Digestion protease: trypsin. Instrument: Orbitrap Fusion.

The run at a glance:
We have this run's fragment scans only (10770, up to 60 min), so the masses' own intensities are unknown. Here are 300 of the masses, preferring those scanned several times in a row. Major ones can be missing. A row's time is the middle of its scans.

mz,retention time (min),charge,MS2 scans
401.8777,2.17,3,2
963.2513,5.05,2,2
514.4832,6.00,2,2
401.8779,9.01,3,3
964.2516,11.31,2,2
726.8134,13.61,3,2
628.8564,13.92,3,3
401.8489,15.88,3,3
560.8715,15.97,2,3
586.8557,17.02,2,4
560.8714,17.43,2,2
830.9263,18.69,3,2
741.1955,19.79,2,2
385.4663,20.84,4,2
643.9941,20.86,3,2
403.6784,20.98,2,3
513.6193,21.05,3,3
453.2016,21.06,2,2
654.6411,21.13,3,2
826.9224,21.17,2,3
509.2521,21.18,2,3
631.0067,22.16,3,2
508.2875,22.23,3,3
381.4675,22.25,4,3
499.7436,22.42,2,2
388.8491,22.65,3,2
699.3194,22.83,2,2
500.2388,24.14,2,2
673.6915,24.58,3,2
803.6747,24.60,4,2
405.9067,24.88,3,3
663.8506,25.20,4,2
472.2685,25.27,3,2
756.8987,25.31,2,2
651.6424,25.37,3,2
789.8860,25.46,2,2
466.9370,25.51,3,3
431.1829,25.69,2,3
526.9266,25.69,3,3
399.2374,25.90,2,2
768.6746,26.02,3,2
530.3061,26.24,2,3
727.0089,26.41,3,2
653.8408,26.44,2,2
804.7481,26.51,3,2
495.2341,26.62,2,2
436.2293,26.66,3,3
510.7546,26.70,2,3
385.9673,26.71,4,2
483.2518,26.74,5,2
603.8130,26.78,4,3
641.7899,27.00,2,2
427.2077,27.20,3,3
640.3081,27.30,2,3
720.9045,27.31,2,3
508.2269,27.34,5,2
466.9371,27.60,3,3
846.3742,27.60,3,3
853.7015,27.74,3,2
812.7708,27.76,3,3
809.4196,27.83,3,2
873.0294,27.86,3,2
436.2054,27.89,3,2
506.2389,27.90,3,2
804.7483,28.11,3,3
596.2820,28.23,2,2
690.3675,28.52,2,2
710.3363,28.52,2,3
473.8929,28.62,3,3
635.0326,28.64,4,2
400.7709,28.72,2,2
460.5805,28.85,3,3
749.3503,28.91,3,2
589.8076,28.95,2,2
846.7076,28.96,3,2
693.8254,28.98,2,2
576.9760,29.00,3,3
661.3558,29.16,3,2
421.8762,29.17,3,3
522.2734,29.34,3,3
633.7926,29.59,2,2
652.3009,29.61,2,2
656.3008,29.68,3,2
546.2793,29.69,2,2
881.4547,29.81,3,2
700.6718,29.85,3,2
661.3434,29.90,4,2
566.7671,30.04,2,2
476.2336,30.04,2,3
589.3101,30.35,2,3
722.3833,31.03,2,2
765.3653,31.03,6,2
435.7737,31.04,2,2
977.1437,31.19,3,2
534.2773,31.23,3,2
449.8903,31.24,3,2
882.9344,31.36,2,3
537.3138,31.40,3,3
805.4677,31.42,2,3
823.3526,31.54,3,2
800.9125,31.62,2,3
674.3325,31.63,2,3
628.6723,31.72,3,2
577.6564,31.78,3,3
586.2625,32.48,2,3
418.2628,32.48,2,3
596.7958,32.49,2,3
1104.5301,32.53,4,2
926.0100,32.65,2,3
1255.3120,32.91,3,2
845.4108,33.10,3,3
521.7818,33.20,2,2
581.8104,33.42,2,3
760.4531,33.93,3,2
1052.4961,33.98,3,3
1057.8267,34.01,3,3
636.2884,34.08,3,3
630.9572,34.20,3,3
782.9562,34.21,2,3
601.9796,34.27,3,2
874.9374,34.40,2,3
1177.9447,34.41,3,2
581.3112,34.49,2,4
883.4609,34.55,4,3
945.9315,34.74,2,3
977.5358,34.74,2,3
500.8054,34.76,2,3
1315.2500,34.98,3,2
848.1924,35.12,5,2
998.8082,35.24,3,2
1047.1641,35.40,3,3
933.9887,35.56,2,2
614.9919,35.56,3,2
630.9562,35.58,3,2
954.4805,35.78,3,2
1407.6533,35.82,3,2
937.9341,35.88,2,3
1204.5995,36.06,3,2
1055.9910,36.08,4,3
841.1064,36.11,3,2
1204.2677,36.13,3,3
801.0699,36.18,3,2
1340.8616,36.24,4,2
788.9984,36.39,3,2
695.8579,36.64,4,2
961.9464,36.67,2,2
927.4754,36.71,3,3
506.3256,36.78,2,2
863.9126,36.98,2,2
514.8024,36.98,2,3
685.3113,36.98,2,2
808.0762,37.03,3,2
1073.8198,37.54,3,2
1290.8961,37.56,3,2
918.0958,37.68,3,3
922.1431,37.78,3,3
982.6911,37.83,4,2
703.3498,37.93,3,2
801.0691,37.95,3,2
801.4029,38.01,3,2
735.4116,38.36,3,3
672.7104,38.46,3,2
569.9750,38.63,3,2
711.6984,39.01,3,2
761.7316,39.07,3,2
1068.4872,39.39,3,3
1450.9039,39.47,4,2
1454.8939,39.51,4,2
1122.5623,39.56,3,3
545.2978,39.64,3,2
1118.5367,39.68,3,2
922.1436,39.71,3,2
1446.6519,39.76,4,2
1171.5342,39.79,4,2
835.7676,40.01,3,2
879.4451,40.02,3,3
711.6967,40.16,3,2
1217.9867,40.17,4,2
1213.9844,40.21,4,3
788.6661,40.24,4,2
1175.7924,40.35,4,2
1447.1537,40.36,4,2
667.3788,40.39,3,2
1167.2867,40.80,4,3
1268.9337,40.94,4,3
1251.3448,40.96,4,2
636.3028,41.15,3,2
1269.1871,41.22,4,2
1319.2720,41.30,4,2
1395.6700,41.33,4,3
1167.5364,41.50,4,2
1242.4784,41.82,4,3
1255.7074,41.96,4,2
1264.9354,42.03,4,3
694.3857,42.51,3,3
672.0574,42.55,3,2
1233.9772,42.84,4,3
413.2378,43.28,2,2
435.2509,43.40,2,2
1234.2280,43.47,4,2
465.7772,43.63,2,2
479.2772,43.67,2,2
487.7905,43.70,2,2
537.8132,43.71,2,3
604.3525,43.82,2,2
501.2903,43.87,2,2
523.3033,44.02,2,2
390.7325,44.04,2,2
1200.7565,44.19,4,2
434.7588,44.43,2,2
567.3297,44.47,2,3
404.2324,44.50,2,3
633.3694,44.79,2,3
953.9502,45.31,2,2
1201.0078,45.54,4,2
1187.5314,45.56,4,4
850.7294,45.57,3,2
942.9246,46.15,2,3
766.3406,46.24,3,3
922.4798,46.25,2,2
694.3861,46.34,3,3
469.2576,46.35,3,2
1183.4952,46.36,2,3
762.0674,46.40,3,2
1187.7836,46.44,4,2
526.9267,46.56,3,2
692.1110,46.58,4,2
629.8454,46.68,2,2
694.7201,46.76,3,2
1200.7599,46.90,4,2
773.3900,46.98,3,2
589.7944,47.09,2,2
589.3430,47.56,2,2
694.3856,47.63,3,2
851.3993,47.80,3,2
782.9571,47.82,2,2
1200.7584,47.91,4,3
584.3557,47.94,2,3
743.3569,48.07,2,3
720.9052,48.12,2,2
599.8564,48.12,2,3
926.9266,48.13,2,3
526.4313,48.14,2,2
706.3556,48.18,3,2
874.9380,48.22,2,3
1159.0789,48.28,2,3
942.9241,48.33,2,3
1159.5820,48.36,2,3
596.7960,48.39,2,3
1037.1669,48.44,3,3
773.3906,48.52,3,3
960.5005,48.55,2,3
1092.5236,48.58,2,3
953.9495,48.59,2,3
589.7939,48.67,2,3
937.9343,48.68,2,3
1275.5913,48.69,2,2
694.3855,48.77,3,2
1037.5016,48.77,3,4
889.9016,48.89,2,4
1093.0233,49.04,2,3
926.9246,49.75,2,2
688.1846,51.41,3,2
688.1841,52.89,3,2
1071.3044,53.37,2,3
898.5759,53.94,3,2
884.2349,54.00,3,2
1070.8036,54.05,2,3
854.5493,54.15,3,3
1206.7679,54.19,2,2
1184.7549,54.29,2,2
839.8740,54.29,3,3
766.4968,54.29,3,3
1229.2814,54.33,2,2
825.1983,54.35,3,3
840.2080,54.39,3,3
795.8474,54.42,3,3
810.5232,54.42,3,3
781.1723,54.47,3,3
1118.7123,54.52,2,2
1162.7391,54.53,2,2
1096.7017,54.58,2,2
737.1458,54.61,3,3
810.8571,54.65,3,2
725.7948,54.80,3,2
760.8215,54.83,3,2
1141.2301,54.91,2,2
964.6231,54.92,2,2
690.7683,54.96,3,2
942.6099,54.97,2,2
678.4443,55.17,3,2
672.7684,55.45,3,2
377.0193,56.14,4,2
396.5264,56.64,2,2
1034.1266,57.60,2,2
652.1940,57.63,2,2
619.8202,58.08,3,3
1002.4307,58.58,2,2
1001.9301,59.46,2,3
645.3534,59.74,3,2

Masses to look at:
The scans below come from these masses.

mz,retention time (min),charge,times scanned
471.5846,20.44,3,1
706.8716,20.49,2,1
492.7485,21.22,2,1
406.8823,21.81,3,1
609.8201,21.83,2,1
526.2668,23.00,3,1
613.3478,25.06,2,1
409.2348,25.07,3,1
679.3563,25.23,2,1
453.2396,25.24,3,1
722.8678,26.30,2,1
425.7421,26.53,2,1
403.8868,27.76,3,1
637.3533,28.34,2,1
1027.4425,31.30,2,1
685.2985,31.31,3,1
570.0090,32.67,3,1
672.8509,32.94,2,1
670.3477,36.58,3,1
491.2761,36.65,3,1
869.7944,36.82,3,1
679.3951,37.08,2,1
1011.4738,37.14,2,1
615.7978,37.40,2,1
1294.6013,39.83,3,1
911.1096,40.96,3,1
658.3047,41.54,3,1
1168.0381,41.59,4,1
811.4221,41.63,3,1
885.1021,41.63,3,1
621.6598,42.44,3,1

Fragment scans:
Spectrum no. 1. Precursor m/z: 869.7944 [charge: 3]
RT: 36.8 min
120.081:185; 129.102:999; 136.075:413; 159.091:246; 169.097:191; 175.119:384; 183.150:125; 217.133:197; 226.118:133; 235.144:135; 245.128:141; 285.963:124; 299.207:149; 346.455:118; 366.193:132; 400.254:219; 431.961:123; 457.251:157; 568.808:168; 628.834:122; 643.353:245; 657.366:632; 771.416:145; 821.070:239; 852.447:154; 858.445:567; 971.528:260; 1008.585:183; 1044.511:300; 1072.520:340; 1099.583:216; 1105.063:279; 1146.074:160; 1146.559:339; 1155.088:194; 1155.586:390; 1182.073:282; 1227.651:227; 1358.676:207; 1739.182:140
Best match: GLKTGEITAQHLMQQLSNPGLQSR [90%]
Interpreted peaks: 175.119 (y1); 657.366 (y6); 771.416 (y7); 858.445 (y8); 971.528 (y9); 1099.583 (y10); 1227.651 (y11); 1358.676 (y12); 1155.088 (y21 2+); 299.207 (b3); 400.254 (b4); 568.808 (b11 2+); 245.128 (y2-NH3); 1146.074 (y21-H2O 2+); 1146.559 (y21-NH3 2+); 1155.586 (y21 2+ isotope)

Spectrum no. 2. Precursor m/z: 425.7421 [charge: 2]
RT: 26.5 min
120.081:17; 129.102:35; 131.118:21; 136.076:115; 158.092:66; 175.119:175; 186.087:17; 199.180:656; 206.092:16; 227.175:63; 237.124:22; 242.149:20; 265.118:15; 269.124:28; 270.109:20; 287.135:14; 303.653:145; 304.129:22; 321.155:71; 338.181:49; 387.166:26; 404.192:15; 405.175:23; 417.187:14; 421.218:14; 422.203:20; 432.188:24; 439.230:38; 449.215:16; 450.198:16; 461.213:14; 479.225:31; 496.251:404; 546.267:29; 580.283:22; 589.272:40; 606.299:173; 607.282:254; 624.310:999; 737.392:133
Best match: LIQGTYR [99%]
Interpreted peaks: 175.119 (y1); 338.181 (y2); 439.230 (y3); 496.251 (y4); 624.310 (y5); 737.392 (y6); 227.175 (b2); 158.092 (y1-NH3); 321.155 (y2-NH3); 421.218 (y3-H2O); 422.203 (y3-NH3); 479.225 (y4-NH3); 606.299 (y5-H2O); 607.282 (y5-NH3); 303.653 (y5-H2O 2+); 199.180 (a2); 186.087 (int QG); 237.124 (int TY-CO); 242.149 (int IQ); 265.118 (int TY); 269.124 (int QGT-H2O); 287.135 (int QGT); 450.198 (int QGTY); 136.076 (Imm-Y)

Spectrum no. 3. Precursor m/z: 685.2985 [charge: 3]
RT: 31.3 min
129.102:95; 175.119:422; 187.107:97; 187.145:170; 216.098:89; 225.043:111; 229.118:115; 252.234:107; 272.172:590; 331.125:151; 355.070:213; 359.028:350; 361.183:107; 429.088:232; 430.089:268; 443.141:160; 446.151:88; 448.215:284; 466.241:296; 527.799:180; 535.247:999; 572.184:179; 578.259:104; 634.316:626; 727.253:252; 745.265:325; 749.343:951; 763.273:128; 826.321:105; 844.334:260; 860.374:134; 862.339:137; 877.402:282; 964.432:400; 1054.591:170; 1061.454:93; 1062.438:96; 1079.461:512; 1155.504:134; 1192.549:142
Best match: QTDDESSVLDSQDVSSADR [99%]
Interpreted peaks: 175.119 (y1); 361.183 (y3); 448.215 (y4); 535.247 (y5); 634.316 (y6); 749.343 (y7); 877.402 (y8); 964.432 (y9); 1079.461 (y10); 1192.549 (y11); 763.273 (b7); 862.339 (b8); 216.098 (y4-NH3 2+); 860.374 (y8-NH3); 1061.454 (y10-H2O); 1062.438 (y10-NH3); 443.141 (b4-NH3); 572.184 (b5-NH3); 745.265 (b7-H2O); 844.334 (b8-H2O); 187.107 (int SV); 229.118 (int LD); 331.125 (int DSQ); 446.151 (int DSQD)

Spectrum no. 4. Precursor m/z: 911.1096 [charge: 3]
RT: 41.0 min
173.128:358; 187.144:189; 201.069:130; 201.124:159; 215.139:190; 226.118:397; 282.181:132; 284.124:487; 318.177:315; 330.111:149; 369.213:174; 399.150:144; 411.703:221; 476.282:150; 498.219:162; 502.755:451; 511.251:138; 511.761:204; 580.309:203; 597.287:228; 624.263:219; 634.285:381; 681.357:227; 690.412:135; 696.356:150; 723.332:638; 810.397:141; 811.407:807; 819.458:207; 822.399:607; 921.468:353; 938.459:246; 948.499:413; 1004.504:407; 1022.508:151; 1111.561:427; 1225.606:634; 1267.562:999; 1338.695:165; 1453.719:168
Best match: SIPQPDGEVVVTLEPCEGAETYVNGK [90%]
Interpreted peaks: 318.177 (y3); 580.309 (y5); 681.357 (y6); 810.397 (y7); 938.459 (y9); 1267.562 (y12); 634.285 (y12 2+); 201.124 (b2); 1022.508 (b10); 1004.504 (b10-H2O); 173.128 (a2); 330.111 (int EPC); 399.150 (int PDGE); 498.219 (int PDGEV); 597.287 (int PDGEVV); 624.263 (int PQPDGE)

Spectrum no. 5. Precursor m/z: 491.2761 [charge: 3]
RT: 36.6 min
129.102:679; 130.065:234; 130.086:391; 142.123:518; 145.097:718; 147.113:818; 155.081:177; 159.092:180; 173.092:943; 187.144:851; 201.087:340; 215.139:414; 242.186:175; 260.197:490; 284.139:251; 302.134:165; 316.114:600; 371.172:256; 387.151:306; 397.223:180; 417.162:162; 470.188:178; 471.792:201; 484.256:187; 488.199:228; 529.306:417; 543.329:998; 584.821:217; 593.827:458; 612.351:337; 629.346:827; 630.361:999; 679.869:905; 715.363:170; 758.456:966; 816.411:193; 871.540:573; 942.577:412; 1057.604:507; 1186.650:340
Best match: ITAEDALKSPWLK [99%]
Interpreted peaks: 147.113 (y1); 260.197 (y2); 543.329 (y4); 630.361 (y5); 758.456 (y6); 871.540 (y7); 942.577 (y8); 471.792 (y8 2+); 1057.604 (y9); 529.306 (y9 2+); 1186.650 (y10); 593.827 (y10 2+); 629.346 (y11 2+); 679.869 (y12 2+); 215.139 (b2); 129.102 (y1-H2O); 130.086 (y1-NH3); 242.186 (y2-H2O); 612.351 (y5-H2O); 584.821 (y10-H2O 2+); 187.144 (a2); 145.097 (int TA-CO); 155.081 (int TA-H2O); 173.092 (int TA); 201.087 (int AE); 284.139 (int PW); 302.134 (int TAE); 316.114 (int AED); 371.172 (int SPW); 387.151 (int AEDA); 397.223 (int PWL); 417.162 (int TAED); 484.256 (int SPWL); 159.092 (Imm-W)

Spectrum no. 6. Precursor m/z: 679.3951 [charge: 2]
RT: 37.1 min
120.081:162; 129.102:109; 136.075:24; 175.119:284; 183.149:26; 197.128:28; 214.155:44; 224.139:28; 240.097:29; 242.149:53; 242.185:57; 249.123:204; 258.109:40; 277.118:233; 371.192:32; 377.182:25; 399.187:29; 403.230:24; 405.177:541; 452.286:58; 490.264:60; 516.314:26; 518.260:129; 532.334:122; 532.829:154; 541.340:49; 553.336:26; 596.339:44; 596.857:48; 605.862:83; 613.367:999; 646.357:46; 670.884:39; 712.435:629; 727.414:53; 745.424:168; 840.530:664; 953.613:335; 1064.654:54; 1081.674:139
Best match: ALFASRVRPGQR [30%]
Interpreted peaks: 175.119 (y1); 712.435 (y6); 403.230 (b4); 490.264 (b5); 646.357 (b6); 745.424 (b7); 727.414 (b7-H2O); 670.884 (parent-NH3 2+); 120.081 (Imm-F)

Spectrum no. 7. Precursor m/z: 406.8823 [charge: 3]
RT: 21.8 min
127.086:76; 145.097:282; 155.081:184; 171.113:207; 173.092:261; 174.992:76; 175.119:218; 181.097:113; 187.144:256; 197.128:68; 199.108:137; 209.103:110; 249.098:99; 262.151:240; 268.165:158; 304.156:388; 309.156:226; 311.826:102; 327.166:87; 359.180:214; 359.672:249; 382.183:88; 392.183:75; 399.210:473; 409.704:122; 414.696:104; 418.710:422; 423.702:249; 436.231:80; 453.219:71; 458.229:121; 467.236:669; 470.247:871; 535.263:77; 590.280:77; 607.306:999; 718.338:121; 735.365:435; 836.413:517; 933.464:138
Best match: ATIPTQHAHSR [99%]
Interpreted peaks: 175.119 (y1); 262.151 (y2); 399.210 (y3); 470.247 (y4); 607.306 (y5); 304.156 (y5 2+); 735.365 (y6); 836.413 (y7); 418.710 (y7 2+); 933.464 (y8); 467.236 (y8 2+); 311.826 (y8 3+); 173.092 (b2); 382.183 (y3-NH3); 453.219 (y4-NH3); 590.280 (y5-NH3); 718.338 (y6-NH3); 359.180 (y6-H2O 2+); 359.672 (y6-NH3 2+); 409.704 (y7-H2O 2+); 458.229 (y8-H2O 2+); 155.081 (b2-H2O); 268.165 (b3-H2O); 145.097 (a2); 171.113 (int PT-CO); 181.097 (int PT-H2O); 199.108 (int PT); 209.103 (int HA); 309.156 (int PTQ-H2O); 327.166 (int PTQ); 535.263 (int PTQHA)

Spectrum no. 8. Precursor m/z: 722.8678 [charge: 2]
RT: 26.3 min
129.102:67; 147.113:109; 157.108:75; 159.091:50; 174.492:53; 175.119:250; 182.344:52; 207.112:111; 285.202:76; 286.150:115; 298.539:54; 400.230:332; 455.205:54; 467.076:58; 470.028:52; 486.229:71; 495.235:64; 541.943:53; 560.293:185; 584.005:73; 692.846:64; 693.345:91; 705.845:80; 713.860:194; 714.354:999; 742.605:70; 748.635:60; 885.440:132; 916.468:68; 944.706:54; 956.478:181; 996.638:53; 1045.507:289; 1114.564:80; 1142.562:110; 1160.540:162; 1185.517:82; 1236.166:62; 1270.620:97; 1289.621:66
Best match: RKDELNEAWQR [99%]
Interpreted peaks: 175.119 (y1); 560.293 (y4); 916.468 (y7); 1045.507 (y8); 1160.540 (y9); 285.202 (b2); 400.230 (b3); 885.440 (b7); 956.478 (b8); 1142.562 (b9); 1270.620 (b10); 157.108 (y1-H2O); 286.150 (y2-NH3); 1114.564 (a9); 713.860 (parent-H2O 2+); 714.354 (parent-NH3 2+); 159.091 (Imm-W)

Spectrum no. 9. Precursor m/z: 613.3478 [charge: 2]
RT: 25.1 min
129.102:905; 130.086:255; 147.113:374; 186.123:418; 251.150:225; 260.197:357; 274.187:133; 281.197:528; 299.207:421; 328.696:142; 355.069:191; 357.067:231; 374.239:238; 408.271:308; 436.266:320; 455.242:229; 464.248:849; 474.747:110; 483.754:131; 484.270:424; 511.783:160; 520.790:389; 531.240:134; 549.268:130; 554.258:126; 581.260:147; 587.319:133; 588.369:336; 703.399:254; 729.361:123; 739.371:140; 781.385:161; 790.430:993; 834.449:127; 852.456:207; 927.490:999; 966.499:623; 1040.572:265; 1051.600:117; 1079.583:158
Best match: GKLHSDTINLK [99%]
Interpreted peaks: 147.113 (y1); 260.197 (y2); 374.239 (y3); 588.369 (y5); 703.399 (y6); 790.430 (y7); 927.490 (y8); 464.248 (y8 2+); 1040.572 (y9); 520.790 (y9 2+); 186.123 (b2); 299.207 (b3); 436.266 (b4); 739.371 (b7); 852.456 (b8); 966.499 (b9); 483.754 (b9 2+); 1079.583 (b10); 129.102 (y1-H2O); 130.086 (y1-NH3); 455.242 (y8-H2O 2+); 511.783 (y9-H2O 2+); 281.197 (b3-H2O); 834.449 (b8-H2O); 474.747 (b9-H2O 2+); 408.271 (a4); 251.150 (int LH)

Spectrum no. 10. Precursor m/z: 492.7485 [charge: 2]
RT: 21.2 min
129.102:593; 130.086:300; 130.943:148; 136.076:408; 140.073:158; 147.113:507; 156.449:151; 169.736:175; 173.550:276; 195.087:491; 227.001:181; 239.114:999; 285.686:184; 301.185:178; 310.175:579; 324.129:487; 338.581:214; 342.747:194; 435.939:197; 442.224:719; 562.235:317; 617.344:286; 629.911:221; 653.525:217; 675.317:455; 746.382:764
Best match: THEGHLYK [99%]
Interpreted peaks: 147.113 (y1); 310.175 (y2); 617.344 (y5); 746.382 (y6); 442.224 (y7 2+); 239.114 (b2); 562.235 (b5); 675.317 (b6); 129.102 (y1-H2O); 130.086 (y1-NH3); 195.087 (int GH); 324.129 (int HEG); 136.076 (Imm-Y)

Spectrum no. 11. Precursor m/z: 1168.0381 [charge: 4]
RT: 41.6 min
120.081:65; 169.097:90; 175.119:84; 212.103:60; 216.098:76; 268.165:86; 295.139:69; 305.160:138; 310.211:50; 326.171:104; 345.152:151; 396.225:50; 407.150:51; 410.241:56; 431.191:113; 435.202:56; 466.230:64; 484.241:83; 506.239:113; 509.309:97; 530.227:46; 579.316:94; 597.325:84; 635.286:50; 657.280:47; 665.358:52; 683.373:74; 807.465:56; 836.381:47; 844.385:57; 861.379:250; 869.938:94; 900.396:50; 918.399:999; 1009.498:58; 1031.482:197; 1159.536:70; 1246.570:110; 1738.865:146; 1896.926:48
Best match: unknown

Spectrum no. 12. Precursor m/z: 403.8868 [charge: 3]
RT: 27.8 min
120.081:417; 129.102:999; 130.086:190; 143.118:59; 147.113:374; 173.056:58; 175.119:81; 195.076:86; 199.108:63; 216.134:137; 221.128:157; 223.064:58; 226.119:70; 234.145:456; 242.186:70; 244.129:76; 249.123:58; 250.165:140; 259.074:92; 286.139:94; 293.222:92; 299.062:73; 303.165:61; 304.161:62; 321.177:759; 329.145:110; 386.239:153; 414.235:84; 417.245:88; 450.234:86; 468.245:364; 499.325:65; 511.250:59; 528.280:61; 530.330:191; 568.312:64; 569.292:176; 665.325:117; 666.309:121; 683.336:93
Best match: LKDGLNTFSSK [99%]
Interpreted peaks: 147.113 (y1); 234.145 (y2); 321.177 (y3); 468.245 (y4); 569.292 (y5); 683.336 (y6); 242.186 (b2); 414.235 (b4); 129.102 (y1-H2O); 130.086 (y1-NH3); 216.134 (y2-H2O); 303.165 (y3-H2O); 450.234 (y4-H2O); 665.325 (y6-H2O); 666.309 (y6-NH3); 199.108 (b4-NH3 2+); 386.239 (a4); 173.056 (int DG); 221.128 (int TF-CO); 244.129 (int KD); 249.123 (int TF); 286.139 (int DGL); 120.081 (Imm-F)

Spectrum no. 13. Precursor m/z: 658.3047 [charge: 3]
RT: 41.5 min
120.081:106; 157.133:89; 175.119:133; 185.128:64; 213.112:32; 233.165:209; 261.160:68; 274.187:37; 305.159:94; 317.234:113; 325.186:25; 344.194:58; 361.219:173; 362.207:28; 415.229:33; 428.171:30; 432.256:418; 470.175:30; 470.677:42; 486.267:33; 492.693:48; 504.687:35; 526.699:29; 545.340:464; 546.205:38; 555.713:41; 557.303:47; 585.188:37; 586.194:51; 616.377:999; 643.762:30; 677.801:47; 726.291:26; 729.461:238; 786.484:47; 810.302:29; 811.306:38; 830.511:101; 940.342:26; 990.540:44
Best match: unassigned

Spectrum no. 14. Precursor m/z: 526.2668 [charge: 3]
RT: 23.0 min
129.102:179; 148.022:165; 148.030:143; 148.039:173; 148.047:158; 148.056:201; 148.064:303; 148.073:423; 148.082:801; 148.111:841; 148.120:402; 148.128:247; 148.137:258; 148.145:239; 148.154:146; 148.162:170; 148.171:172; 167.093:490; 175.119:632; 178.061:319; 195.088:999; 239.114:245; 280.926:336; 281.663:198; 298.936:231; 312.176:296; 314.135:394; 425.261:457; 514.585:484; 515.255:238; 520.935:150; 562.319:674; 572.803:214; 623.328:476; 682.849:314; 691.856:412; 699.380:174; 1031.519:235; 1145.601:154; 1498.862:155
Best match: GHHTLSASSHHLHR [99%]
Interpreted peaks: 175.119 (y1); 312.176 (y2); 425.261 (y3); 562.319 (y4); 281.663 (y4 2+); 699.380 (y5); 1031.519 (y9); 572.803 (y10 2+); 623.328 (y11 2+); 691.856 (y12 2+); 195.088 (b2); 148.082 (y2-NH3 2+); 682.849 (y12-H2O 2+); 314.135 (b3-H2O); 167.093 (a2); 239.114 (int HT)

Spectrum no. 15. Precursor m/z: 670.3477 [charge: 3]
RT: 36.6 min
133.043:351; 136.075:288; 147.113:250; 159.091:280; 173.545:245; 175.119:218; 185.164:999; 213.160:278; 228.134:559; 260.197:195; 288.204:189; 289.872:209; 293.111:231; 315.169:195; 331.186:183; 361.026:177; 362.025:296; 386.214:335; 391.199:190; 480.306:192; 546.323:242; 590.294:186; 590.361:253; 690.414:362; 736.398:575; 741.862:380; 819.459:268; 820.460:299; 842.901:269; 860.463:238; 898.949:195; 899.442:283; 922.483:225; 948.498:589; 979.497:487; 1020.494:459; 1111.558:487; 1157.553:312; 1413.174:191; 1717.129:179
Best match: IVLSNPDLHC[Carbamidomethyl]VEFVPNR [90%]
Interpreted peaks: 175.119 (y1); 386.214 (y3); 860.463 (y7); 1020.494 (y8); 1157.553 (y9); 741.862 (y12 2+); 898.949 (y15 2+); 213.160 (b2); 185.164 (a2); 133.043 (Imm-C(cam))

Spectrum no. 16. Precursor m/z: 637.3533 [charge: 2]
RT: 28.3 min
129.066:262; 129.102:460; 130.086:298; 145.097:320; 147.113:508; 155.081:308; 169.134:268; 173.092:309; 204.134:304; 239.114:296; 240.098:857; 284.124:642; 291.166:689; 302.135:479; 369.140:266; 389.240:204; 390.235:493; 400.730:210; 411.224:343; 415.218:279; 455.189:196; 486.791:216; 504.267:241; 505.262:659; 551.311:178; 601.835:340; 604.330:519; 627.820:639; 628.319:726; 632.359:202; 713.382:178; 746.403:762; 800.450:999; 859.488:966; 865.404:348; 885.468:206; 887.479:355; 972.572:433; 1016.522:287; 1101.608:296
Best match: ATELLNKDLEK [99%]
Interpreted peaks: 147.113 (y1); 389.240 (y3); 504.267 (y4); 632.359 (y5); 746.403 (y6); 859.488 (y7); 972.572 (y8); 486.791 (y8 2+); 1101.608 (y9); 551.311 (y9 2+); 601.835 (y10 2+); 173.092 (b2); 302.135 (b3); 415.218 (b4); 885.468 (b8); 129.102 (y1-H2O); 130.086 (y1-NH3); 155.081 (b2-H2O); 284.124 (b3-H2O); 145.097 (a2)

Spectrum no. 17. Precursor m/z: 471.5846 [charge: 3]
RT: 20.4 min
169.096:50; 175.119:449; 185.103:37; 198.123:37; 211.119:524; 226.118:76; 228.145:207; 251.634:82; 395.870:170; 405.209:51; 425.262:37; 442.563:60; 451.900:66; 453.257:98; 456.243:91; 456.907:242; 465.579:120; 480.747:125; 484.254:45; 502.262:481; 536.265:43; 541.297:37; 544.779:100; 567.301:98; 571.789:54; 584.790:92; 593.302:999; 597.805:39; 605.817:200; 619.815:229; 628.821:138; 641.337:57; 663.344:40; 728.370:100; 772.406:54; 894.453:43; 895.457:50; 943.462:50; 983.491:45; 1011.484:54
Best match: ARPQNTSRPTER [99%]
Interpreted peaks: 175.119 (y1); 405.209 (y3); 502.262 (y4); 251.634 (y4 2+); 480.747 (y8 2+); 544.779 (y9 2+); 593.302 (y10 2+); 395.870 (y10 3+); 228.145 (b2); 453.257 (b4); 567.301 (b5); 456.243 (b8 2+); 619.815 (b11 2+); 484.254 (y4-H2O); 641.337 (y5-NH3); 728.370 (y6-NH3); 943.462 (y8-NH3); 536.265 (y9-NH3 2+); 584.790 (y10-NH3 2+); 211.119 (b2-NH3); 894.453 (b8-NH3); 425.262 (a4); 465.579 (parent-H2O 3+); 198.123 (int PQ-CO); 226.118 (int PQ)

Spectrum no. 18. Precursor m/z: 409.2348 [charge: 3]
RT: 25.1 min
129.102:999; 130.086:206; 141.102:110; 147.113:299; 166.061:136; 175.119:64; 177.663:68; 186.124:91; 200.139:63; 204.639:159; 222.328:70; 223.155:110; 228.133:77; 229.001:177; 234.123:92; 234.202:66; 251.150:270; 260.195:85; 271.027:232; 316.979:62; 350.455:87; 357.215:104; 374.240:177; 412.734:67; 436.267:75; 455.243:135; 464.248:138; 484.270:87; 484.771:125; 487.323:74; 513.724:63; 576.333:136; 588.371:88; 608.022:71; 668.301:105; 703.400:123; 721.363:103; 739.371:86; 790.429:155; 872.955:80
Same neutral mass as scan 9, at another charge and at about the same time. Recurring here: that scan's b7, y1, y2, y3, y5, y6, y7 and y8 2+.
Best match: GKLHSDTINLK [99%]
Interpreted peaks: 147.113 (y1); 260.195 (y2); 374.240 (y3); 487.323 (y4); 588.371 (y5); 703.400 (y6); 790.429 (y7); 464.248 (y8 2+); 186.124 (b2); 436.267 (b4); 739.371 (b7); 129.102 (y1-H2O); 130.086 (y1-NH3); 357.215 (y3-NH3); 455.243 (y8-H2O 2+); 141.102 (b3-H2O 2+); 721.363 (b7-H2O)

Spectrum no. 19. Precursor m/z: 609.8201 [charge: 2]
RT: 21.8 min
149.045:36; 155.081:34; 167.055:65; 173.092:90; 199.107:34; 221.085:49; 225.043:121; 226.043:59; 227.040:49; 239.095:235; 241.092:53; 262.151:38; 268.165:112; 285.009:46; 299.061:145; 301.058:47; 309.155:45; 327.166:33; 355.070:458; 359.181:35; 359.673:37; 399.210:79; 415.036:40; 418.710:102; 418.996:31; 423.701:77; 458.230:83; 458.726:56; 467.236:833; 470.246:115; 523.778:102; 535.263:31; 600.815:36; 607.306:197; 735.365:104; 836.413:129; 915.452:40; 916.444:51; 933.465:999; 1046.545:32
Same neutral mass as scan 7, in a different charge state and at about the same time. Shared peaks include scan 7's y3, y4, y5, y6, y7, y7 2+, y8 and y8 2+.
Best match: ATIPTQHAHSR [99%]
Interpreted peaks: 262.151 (y2); 399.210 (y3); 470.246 (y4); 607.306 (y5); 735.365 (y6); 836.413 (y7); 418.710 (y7 2+); 933.465 (y8); 467.236 (y8 2+); 1046.545 (y9); 523.778 (y9 2+); 173.092 (b2); 359.181 (y6-H2O 2+); 359.673 (y6-NH3 2+); 915.452 (y8-H2O); 916.444 (y8-NH3); 458.230 (y8-H2O 2+); 458.726 (y8-NH3 2+); 155.081 (b2-H2O); 268.165 (b3-H2O); 600.815 (parent-H2O 2+); 199.107 (int PT); 309.155 (int PTQ-H2O); 327.166 (int PTQ); 535.263 (int PTQHA)

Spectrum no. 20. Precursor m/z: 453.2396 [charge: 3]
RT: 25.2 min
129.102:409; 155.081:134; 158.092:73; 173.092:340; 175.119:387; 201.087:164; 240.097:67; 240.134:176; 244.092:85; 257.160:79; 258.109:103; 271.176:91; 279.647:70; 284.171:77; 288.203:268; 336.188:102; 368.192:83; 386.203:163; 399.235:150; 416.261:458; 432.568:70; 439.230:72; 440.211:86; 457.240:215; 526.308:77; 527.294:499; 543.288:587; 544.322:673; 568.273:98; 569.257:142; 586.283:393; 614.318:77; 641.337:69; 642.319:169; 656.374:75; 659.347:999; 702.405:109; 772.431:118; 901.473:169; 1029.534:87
Best match: AEKQEIDQQLR [99%]
Interpreted peaks: 175.119 (y1); 288.203 (y2); 416.261 (y3); 544.322 (y4); 659.347 (y5); 772.431 (y6); 901.473 (y7); 1029.534 (y8); 201.087 (b2); 457.240 (b4); 586.283 (b5); 158.092 (y1-NH3); 271.176 (y2-NH3); 399.235 (y3-NH3); 526.308 (y4-H2O); 527.294 (y4-NH3); 641.337 (y5-H2O); 642.319 (y5-NH3); 439.230 (b4-H2O); 440.211 (b4-NH3); 568.273 (b5-H2O); 569.257 (b5-NH3); 173.092 (a2); 240.097 (int QE-H2O); 244.092 (int DQ); 257.160 (int KQ); 258.109 (int QE); 368.192 (int EKQ-H2O); 386.203 (int EKQ)

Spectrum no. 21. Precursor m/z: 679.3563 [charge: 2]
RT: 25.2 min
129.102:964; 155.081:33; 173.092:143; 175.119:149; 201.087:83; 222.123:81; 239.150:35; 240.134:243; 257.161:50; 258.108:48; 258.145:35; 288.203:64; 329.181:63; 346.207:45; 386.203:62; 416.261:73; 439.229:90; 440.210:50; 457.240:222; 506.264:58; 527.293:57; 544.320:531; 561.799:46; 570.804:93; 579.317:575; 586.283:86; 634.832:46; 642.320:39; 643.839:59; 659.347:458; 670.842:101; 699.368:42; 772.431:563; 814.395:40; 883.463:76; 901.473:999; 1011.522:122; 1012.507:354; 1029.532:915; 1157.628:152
Same neutral mass as scan 20, at another charge and at about the same time. The peaks in common include scan 20's y1, y2, y3, y4, y5, y6, y7 and y8.
Best match: AEKQEIDQQLR [99%]
Interpreted peaks: 175.119 (y1); 288.203 (y2); 416.261 (y3); 544.320 (y4); 659.347 (y5); 772.431 (y6); 901.473 (y7); 1029.532 (y8); 1157.628 (y9); 579.317 (y9 2+); 643.839 (y10 2+); 201.087 (b2); 329.181 (b3); 457.240 (b4); 586.283 (b5); 699.368 (b6); 814.395 (b7); 527.293 (y4-NH3); 642.320 (y5-NH3); 883.463 (y7-H2O); 1011.522 (y8-H2O); 1012.507 (y8-NH3); 506.264 (y8-H2O 2+); 570.804 (y9-NH3 2+); 634.832 (y10-H2O 2+); 439.229 (b4-H2O); 440.210 (b4-NH3); 173.092 (a2); 670.842 (parent-NH3 2+); 240.134 (int EK-H2O); 257.161 (int KQ); 258.108 (int QE); 258.145 (int EK); 386.203 (int EKQ)

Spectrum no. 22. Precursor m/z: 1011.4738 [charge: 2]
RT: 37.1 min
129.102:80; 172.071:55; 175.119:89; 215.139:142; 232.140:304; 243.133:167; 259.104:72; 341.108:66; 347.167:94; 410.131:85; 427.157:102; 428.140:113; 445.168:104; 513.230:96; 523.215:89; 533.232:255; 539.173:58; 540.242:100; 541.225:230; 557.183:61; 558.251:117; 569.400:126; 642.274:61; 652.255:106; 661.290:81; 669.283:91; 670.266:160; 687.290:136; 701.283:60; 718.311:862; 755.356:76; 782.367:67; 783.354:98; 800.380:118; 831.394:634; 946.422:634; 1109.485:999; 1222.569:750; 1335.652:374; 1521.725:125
Best match: LESGNGEIIYDIGQGEDGR [99%]
Interpreted peaks: 175.119 (y1); 232.140 (y2); 347.167 (y3); 533.232 (y5); 661.290 (y6); 718.311 (y7); 831.394 (y8); 946.422 (y9); 1109.485 (y10); 1222.569 (y11); 1335.652 (y12); 1521.725 (y14); 243.133 (b2); 558.251 (b6); 687.290 (b7); 800.380 (b8); 701.283 (y7-NH3); 540.242 (b6-H2O); 541.225 (b6-NH3); 669.283 (b7-H2O); 670.266 (b7-NH3); 782.367 (b8-H2O); 783.354 (b8-NH3); 215.139 (a2); 172.071 (int GN); 259.104 (int SGN)

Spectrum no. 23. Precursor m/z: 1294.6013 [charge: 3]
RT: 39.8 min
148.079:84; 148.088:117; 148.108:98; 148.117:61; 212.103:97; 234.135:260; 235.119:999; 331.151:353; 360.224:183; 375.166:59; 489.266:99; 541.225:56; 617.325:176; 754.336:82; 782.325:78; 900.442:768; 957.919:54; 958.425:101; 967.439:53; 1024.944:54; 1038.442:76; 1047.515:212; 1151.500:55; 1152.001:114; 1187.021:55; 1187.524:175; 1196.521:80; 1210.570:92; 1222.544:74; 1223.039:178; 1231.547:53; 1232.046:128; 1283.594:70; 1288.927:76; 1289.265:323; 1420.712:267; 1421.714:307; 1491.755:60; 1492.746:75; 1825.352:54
Best match: HPNYGFITYETSQAAHDC[Carbamidomethyl]LNAAPLYFPGEGAEGGVK [90%]
Interpreted peaks: 360.224 (y4); 489.266 (y5); 617.325 (y7); 900.442 (y10); 1047.515 (y11); 1210.570 (y12); 1420.712 (y14); 1491.755 (y15); 235.119 (b2); 1222.544 (b10); 1231.547 (b22 2+); 331.151 (b3-H2O); 957.919 (b17-H2O 2+); 1151.500 (b20-H2O 2+); 1152.001 (b20-NH3 2+); 1187.021 (b21-H2O 2+); 1187.524 (b21-NH3 2+); 1223.039 (b22-NH3 2+); 1288.927 (parent-NH3 3+); 212.103 (int PN); 375.166 (int PNY); 541.225 (int PGEGAE); 958.425 (b17-H2O 2+ isotope); 1232.046 (b22 2+ isotope); 1289.265 (parent-NH3 3+ isotope); 1421.714 (y14 isotope); 1492.746 (y15 isotope)

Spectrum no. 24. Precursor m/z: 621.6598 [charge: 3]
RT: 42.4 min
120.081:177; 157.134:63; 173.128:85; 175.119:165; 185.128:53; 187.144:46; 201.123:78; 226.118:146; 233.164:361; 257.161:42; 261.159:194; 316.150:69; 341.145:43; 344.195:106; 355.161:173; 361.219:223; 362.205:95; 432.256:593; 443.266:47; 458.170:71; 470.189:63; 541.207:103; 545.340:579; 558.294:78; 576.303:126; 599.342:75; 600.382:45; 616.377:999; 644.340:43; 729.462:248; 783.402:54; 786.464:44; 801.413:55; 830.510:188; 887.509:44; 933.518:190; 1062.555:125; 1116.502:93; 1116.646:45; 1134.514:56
Best match: LFTVDPQECTIALASVR [99%]
Interpreted peaks: 175.119 (y1); 361.219 (y3); 432.256 (y4); 545.340 (y5); 616.377 (y6); 729.462 (y7); 830.510 (y8); 933.518 (y9); 1062.555 (y10); 644.340 (y12 2+); 261.159 (b2); 362.205 (b3); 576.303 (b5); 801.413 (b7); 1134.514 (b10); 257.161 (y2-NH3); 344.195 (b3-H2O); 443.266 (b4-H2O); 558.294 (b5-H2O); 783.402 (b7-H2O); 1116.502 (b10-H2O); 233.164 (a2); 157.134 (int IA-CO); 173.128 (int TV-CO); 185.128 (int IA); 201.123 (int TV); 226.118 (int PQ); 316.150 (int TVD); 341.145 (int DPQ); 355.161 (int PQE); 458.170 (int PQEC); 470.189 (int DPQE); 120.081 (Imm-F)

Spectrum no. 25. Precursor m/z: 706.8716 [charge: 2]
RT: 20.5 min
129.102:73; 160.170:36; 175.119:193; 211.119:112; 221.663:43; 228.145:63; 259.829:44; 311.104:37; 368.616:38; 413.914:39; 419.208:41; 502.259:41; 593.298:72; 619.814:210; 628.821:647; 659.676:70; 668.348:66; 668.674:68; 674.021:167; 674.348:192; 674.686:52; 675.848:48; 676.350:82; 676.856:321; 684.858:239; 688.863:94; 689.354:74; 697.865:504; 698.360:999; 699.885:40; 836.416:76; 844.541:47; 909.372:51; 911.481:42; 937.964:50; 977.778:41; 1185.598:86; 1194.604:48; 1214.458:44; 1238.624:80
The same neutral mass as scan 17, at another charge and at about the same time. Shared peaks include that scan's b2, b11 2+, y1, y4 and y10 2+.
Best match: ARPQNTSRPTER [90%]
Interpreted peaks: 175.119 (y1); 502.259 (y4); 1185.598 (y10); 593.298 (y10 2+); 228.145 (b2); 668.348 (b6); 911.481 (b8); 1238.624 (b11); 619.814 (b11 2+); 211.119 (b2-NH3); 697.865 (parent-H2O 2+); 698.360 (parent-NH3 2+)

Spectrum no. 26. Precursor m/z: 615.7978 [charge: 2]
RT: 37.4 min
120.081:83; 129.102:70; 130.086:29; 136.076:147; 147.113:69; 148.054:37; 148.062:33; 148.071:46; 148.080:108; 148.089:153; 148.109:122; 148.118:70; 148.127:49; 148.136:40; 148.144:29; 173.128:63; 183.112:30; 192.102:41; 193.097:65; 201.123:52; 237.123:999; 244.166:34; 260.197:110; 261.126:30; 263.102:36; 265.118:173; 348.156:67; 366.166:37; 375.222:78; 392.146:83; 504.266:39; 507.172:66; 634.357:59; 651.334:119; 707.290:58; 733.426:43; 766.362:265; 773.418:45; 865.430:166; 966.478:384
Best match: TYTVDFEDLK [99%]
Interpreted peaks: 147.113 (y1); 260.197 (y2); 375.222 (y3); 504.266 (y4); 651.334 (y5); 766.362 (y6); 865.430 (y7); 966.478 (y8); 265.118 (b2); 366.166 (b3); 129.102 (y1-H2O); 130.086 (y1-NH3); 348.156 (b3-H2O); 237.123 (a2); 173.128 (int TV-CO); 183.112 (int TV-H2O); 201.123 (int TV); 263.102 (int DF); 392.146 (int DFE); 507.172 (int DFED); 120.081 (Imm-F); 136.076 (Imm-Y)

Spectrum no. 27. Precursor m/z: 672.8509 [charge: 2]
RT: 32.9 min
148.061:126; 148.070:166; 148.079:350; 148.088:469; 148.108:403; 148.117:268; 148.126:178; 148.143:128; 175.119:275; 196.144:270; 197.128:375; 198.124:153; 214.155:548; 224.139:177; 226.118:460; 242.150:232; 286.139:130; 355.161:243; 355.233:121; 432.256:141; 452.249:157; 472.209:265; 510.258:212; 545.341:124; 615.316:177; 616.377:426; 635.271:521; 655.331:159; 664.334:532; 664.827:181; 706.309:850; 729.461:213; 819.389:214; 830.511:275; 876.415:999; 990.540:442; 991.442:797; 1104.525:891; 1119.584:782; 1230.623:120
Against scan 24, this peptide measures about 518.27 Da lighter. Shared peaks include that scan's y1, y4, y5, y6, y7 and y8.
Best match: PQEC[Carbamidomethyl]TIALASVR [99%]
Interpreted peaks: 175.119 (y1); 432.256 (y4); 545.341 (y5); 616.377 (y6); 729.461 (y7); 830.511 (y8); 990.540 (y9); 1119.584 (y10); 226.118 (b2); 355.161 (b3); 1230.623 (y11-NH3); 615.316 (y11-H2O 2+); 198.124 (a2); 664.334 (parent-NH3 2+)

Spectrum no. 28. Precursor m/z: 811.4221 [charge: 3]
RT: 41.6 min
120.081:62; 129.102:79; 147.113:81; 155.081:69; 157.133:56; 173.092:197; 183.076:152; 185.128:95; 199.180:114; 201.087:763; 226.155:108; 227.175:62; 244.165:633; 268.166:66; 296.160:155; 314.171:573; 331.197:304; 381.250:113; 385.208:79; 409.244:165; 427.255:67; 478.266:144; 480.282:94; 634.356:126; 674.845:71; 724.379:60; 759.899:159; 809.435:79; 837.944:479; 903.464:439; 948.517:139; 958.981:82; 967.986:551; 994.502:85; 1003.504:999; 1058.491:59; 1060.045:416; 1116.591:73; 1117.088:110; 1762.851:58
Best match: EALLAEMGVAVREDGGTVGVFSPK [99%]
Interpreted peaks: 147.113 (y1); 244.165 (y2); 331.197 (y3); 478.266 (y4); 634.356 (y6); 948.517 (y10); 674.845 (y13 2+); 724.379 (y14 2+); 759.899 (y15 2+); 809.435 (y16 2+); 837.944 (y17 2+); 903.464 (y18 2+); 967.986 (y19 2+); 1003.504 (y20 2+); 1060.045 (y21 2+); 1116.591 (y22 2+); 201.087 (b2); 314.171 (b3); 427.255 (b4); 129.102 (y1-H2O); 226.155 (y2-H2O); 958.981 (y19-H2O 2+); 994.502 (y20-H2O 2+); 183.076 (b2-H2O); 296.160 (b3-H2O); 409.244 (b4-H2O); 480.282 (b5-H2O); 173.092 (a2); 157.133 (int AL-CO); 185.128 (int AL); 199.180 (int LL-CO); 227.175 (int LL); 120.081 (Imm-F); 1117.088 (y22 2+ isotope)

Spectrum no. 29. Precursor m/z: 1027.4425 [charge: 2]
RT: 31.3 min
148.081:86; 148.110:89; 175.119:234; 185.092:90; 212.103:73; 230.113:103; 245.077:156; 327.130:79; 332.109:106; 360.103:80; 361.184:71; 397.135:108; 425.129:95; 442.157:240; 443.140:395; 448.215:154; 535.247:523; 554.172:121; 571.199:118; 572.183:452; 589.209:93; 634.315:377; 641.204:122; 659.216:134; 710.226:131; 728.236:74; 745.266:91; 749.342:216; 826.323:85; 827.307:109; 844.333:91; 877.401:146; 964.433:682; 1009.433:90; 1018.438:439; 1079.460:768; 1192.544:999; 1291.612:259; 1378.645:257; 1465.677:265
Same neutral mass as scan 3, in a different charge state and at about the same time. Recurring here: that scan's y4, y5, y6, y7, y8, y9, y10 and y11.
Best match: QTDDESSVLDSQDVSSADR [99%]
Interpreted peaks: 175.119 (y1); 361.184 (y3); 448.215 (y4); 535.247 (y5); 634.315 (y6); 749.342 (y7); 877.401 (y8); 964.433 (y9); 1079.460 (y10); 1192.544 (y11); 1291.612 (y12); 1378.645 (y13); 1465.677 (y14); 230.113 (b2); 589.209 (b5); 212.103 (b2-H2O); 327.130 (b3-H2O); 442.157 (b4-H2O); 443.140 (b4-NH3); 571.199 (b5-H2O); 572.183 (b5-NH3); 659.216 (b6-NH3); 745.266 (b7-H2O); 844.333 (b8-H2O); 1018.438 (parent-H2O 2+); 245.077 (int DE); 332.109 (int TDD); 360.103 (int DDE)

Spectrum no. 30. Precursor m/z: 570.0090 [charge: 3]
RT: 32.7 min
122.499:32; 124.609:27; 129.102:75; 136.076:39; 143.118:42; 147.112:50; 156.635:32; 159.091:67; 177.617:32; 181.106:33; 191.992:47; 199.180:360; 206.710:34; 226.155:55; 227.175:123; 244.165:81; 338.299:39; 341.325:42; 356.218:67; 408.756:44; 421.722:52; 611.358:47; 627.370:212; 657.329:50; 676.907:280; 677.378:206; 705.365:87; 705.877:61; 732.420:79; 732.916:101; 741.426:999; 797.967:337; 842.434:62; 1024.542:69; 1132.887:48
Best match: LLEVLSGERLPRPTK [90%]
Interpreted peaks: 147.112 (y1); 627.370 (y11 2+); 676.907 (y12 2+); 741.426 (y13 2+); 797.967 (y14 2+); 227.175 (b2); 356.218 (b3); 129.102 (y1-H2O); 732.420 (y13-H2O 2+); 732.916 (y13-NH3 2+); 199.180 (a2)

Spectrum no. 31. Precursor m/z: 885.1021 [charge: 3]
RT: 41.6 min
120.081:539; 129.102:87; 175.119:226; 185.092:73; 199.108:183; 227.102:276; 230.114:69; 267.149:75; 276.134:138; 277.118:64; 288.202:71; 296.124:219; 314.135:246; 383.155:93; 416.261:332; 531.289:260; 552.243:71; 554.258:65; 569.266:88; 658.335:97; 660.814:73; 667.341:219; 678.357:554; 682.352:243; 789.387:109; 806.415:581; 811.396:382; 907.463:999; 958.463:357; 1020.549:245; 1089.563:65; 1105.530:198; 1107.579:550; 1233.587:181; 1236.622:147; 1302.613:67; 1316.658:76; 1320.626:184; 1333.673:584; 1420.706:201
Best match: KDGGPNIEFFQSPESLTQFDQIR [99%]
Interpreted peaks: 175.119 (y1); 288.202 (y2); 416.261 (y3); 531.289 (y4); 678.357 (y5); 806.415 (y6); 907.463 (y7); 1020.549 (y8); 1107.579 (y9); 1236.622 (y10); 1333.673 (y11); 667.341 (y11 2+); 1420.706 (y12); 569.266 (b6); 682.352 (b7); 811.396 (b8); 958.463 (b9); 1105.530 (b10); 1233.587 (b11); 1320.626 (b12); 660.814 (b12 2+); 789.387 (y6-NH3); 1089.563 (y9-H2O); 1316.658 (y11-NH3); 658.335 (y11-H2O 2+); 227.102 (b2-NH3); 552.243 (b6-NH3); 276.134 (b6-H2O 2+); 1302.613 (b12-H2O); 185.092 (int SP); 230.114 (int TQ); 277.118 (int EF); 296.124 (int SPE-H2O); 314.135 (int SPE); 120.081 (Imm-F)

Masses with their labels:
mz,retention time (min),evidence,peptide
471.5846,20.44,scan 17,ARPQNTSRPTER
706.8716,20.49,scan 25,ARPQNTSRPTER
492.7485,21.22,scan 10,THEGHLYK
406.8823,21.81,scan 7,ATIPTQHAHSR
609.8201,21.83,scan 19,ATIPTQHAHSR
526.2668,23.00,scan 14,GHHTLSASSHHLHR
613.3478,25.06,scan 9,GKLHSDTINLK
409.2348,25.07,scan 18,GKLHSDTINLK
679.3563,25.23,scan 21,AEKQEIDQQLR
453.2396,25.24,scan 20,AEKQEIDQQLR
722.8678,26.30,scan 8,RKDELNEAWQR
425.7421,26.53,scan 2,LIQGTYR
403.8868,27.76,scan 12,LKDGLNTFSSK
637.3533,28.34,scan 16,ATELLNKDLEK
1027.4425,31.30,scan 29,QTDDESSVLDSQDVSSADR
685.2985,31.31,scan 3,QTDDESSVLDSQDVSSADR
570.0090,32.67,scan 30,LLEVLSGERLPRPTK
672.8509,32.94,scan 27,PQEC[Carbamidomethyl]TIALASVR
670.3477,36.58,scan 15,IVLSNPDLHC[Carbamidomethyl]VEFVPNR
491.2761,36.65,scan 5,ITAEDALKSPWLK
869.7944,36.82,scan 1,GLKTGEITAQHLMQQLSNPGLQSR
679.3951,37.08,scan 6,ALFASRVRPGQR (only a guess)
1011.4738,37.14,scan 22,LESGNGEIIYDIGQGEDGR
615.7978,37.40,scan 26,TYTVDFEDLK
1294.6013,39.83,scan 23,HPNYGFITYETSQAAHDC[Carbamidomethyl]LNAAPLYFPGEGAEGGVK
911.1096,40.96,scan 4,SIPQPDGEVVVTLEPCEGAETYVNGK
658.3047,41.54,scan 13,unknown
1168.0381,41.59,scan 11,unknown
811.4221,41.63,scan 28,EALLAEMGVAVREDGGTVGVFSPK
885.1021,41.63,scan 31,KDGGPNIEFFQSPESLTQFDQIR
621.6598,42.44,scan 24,LFTVDPQECTIALASVR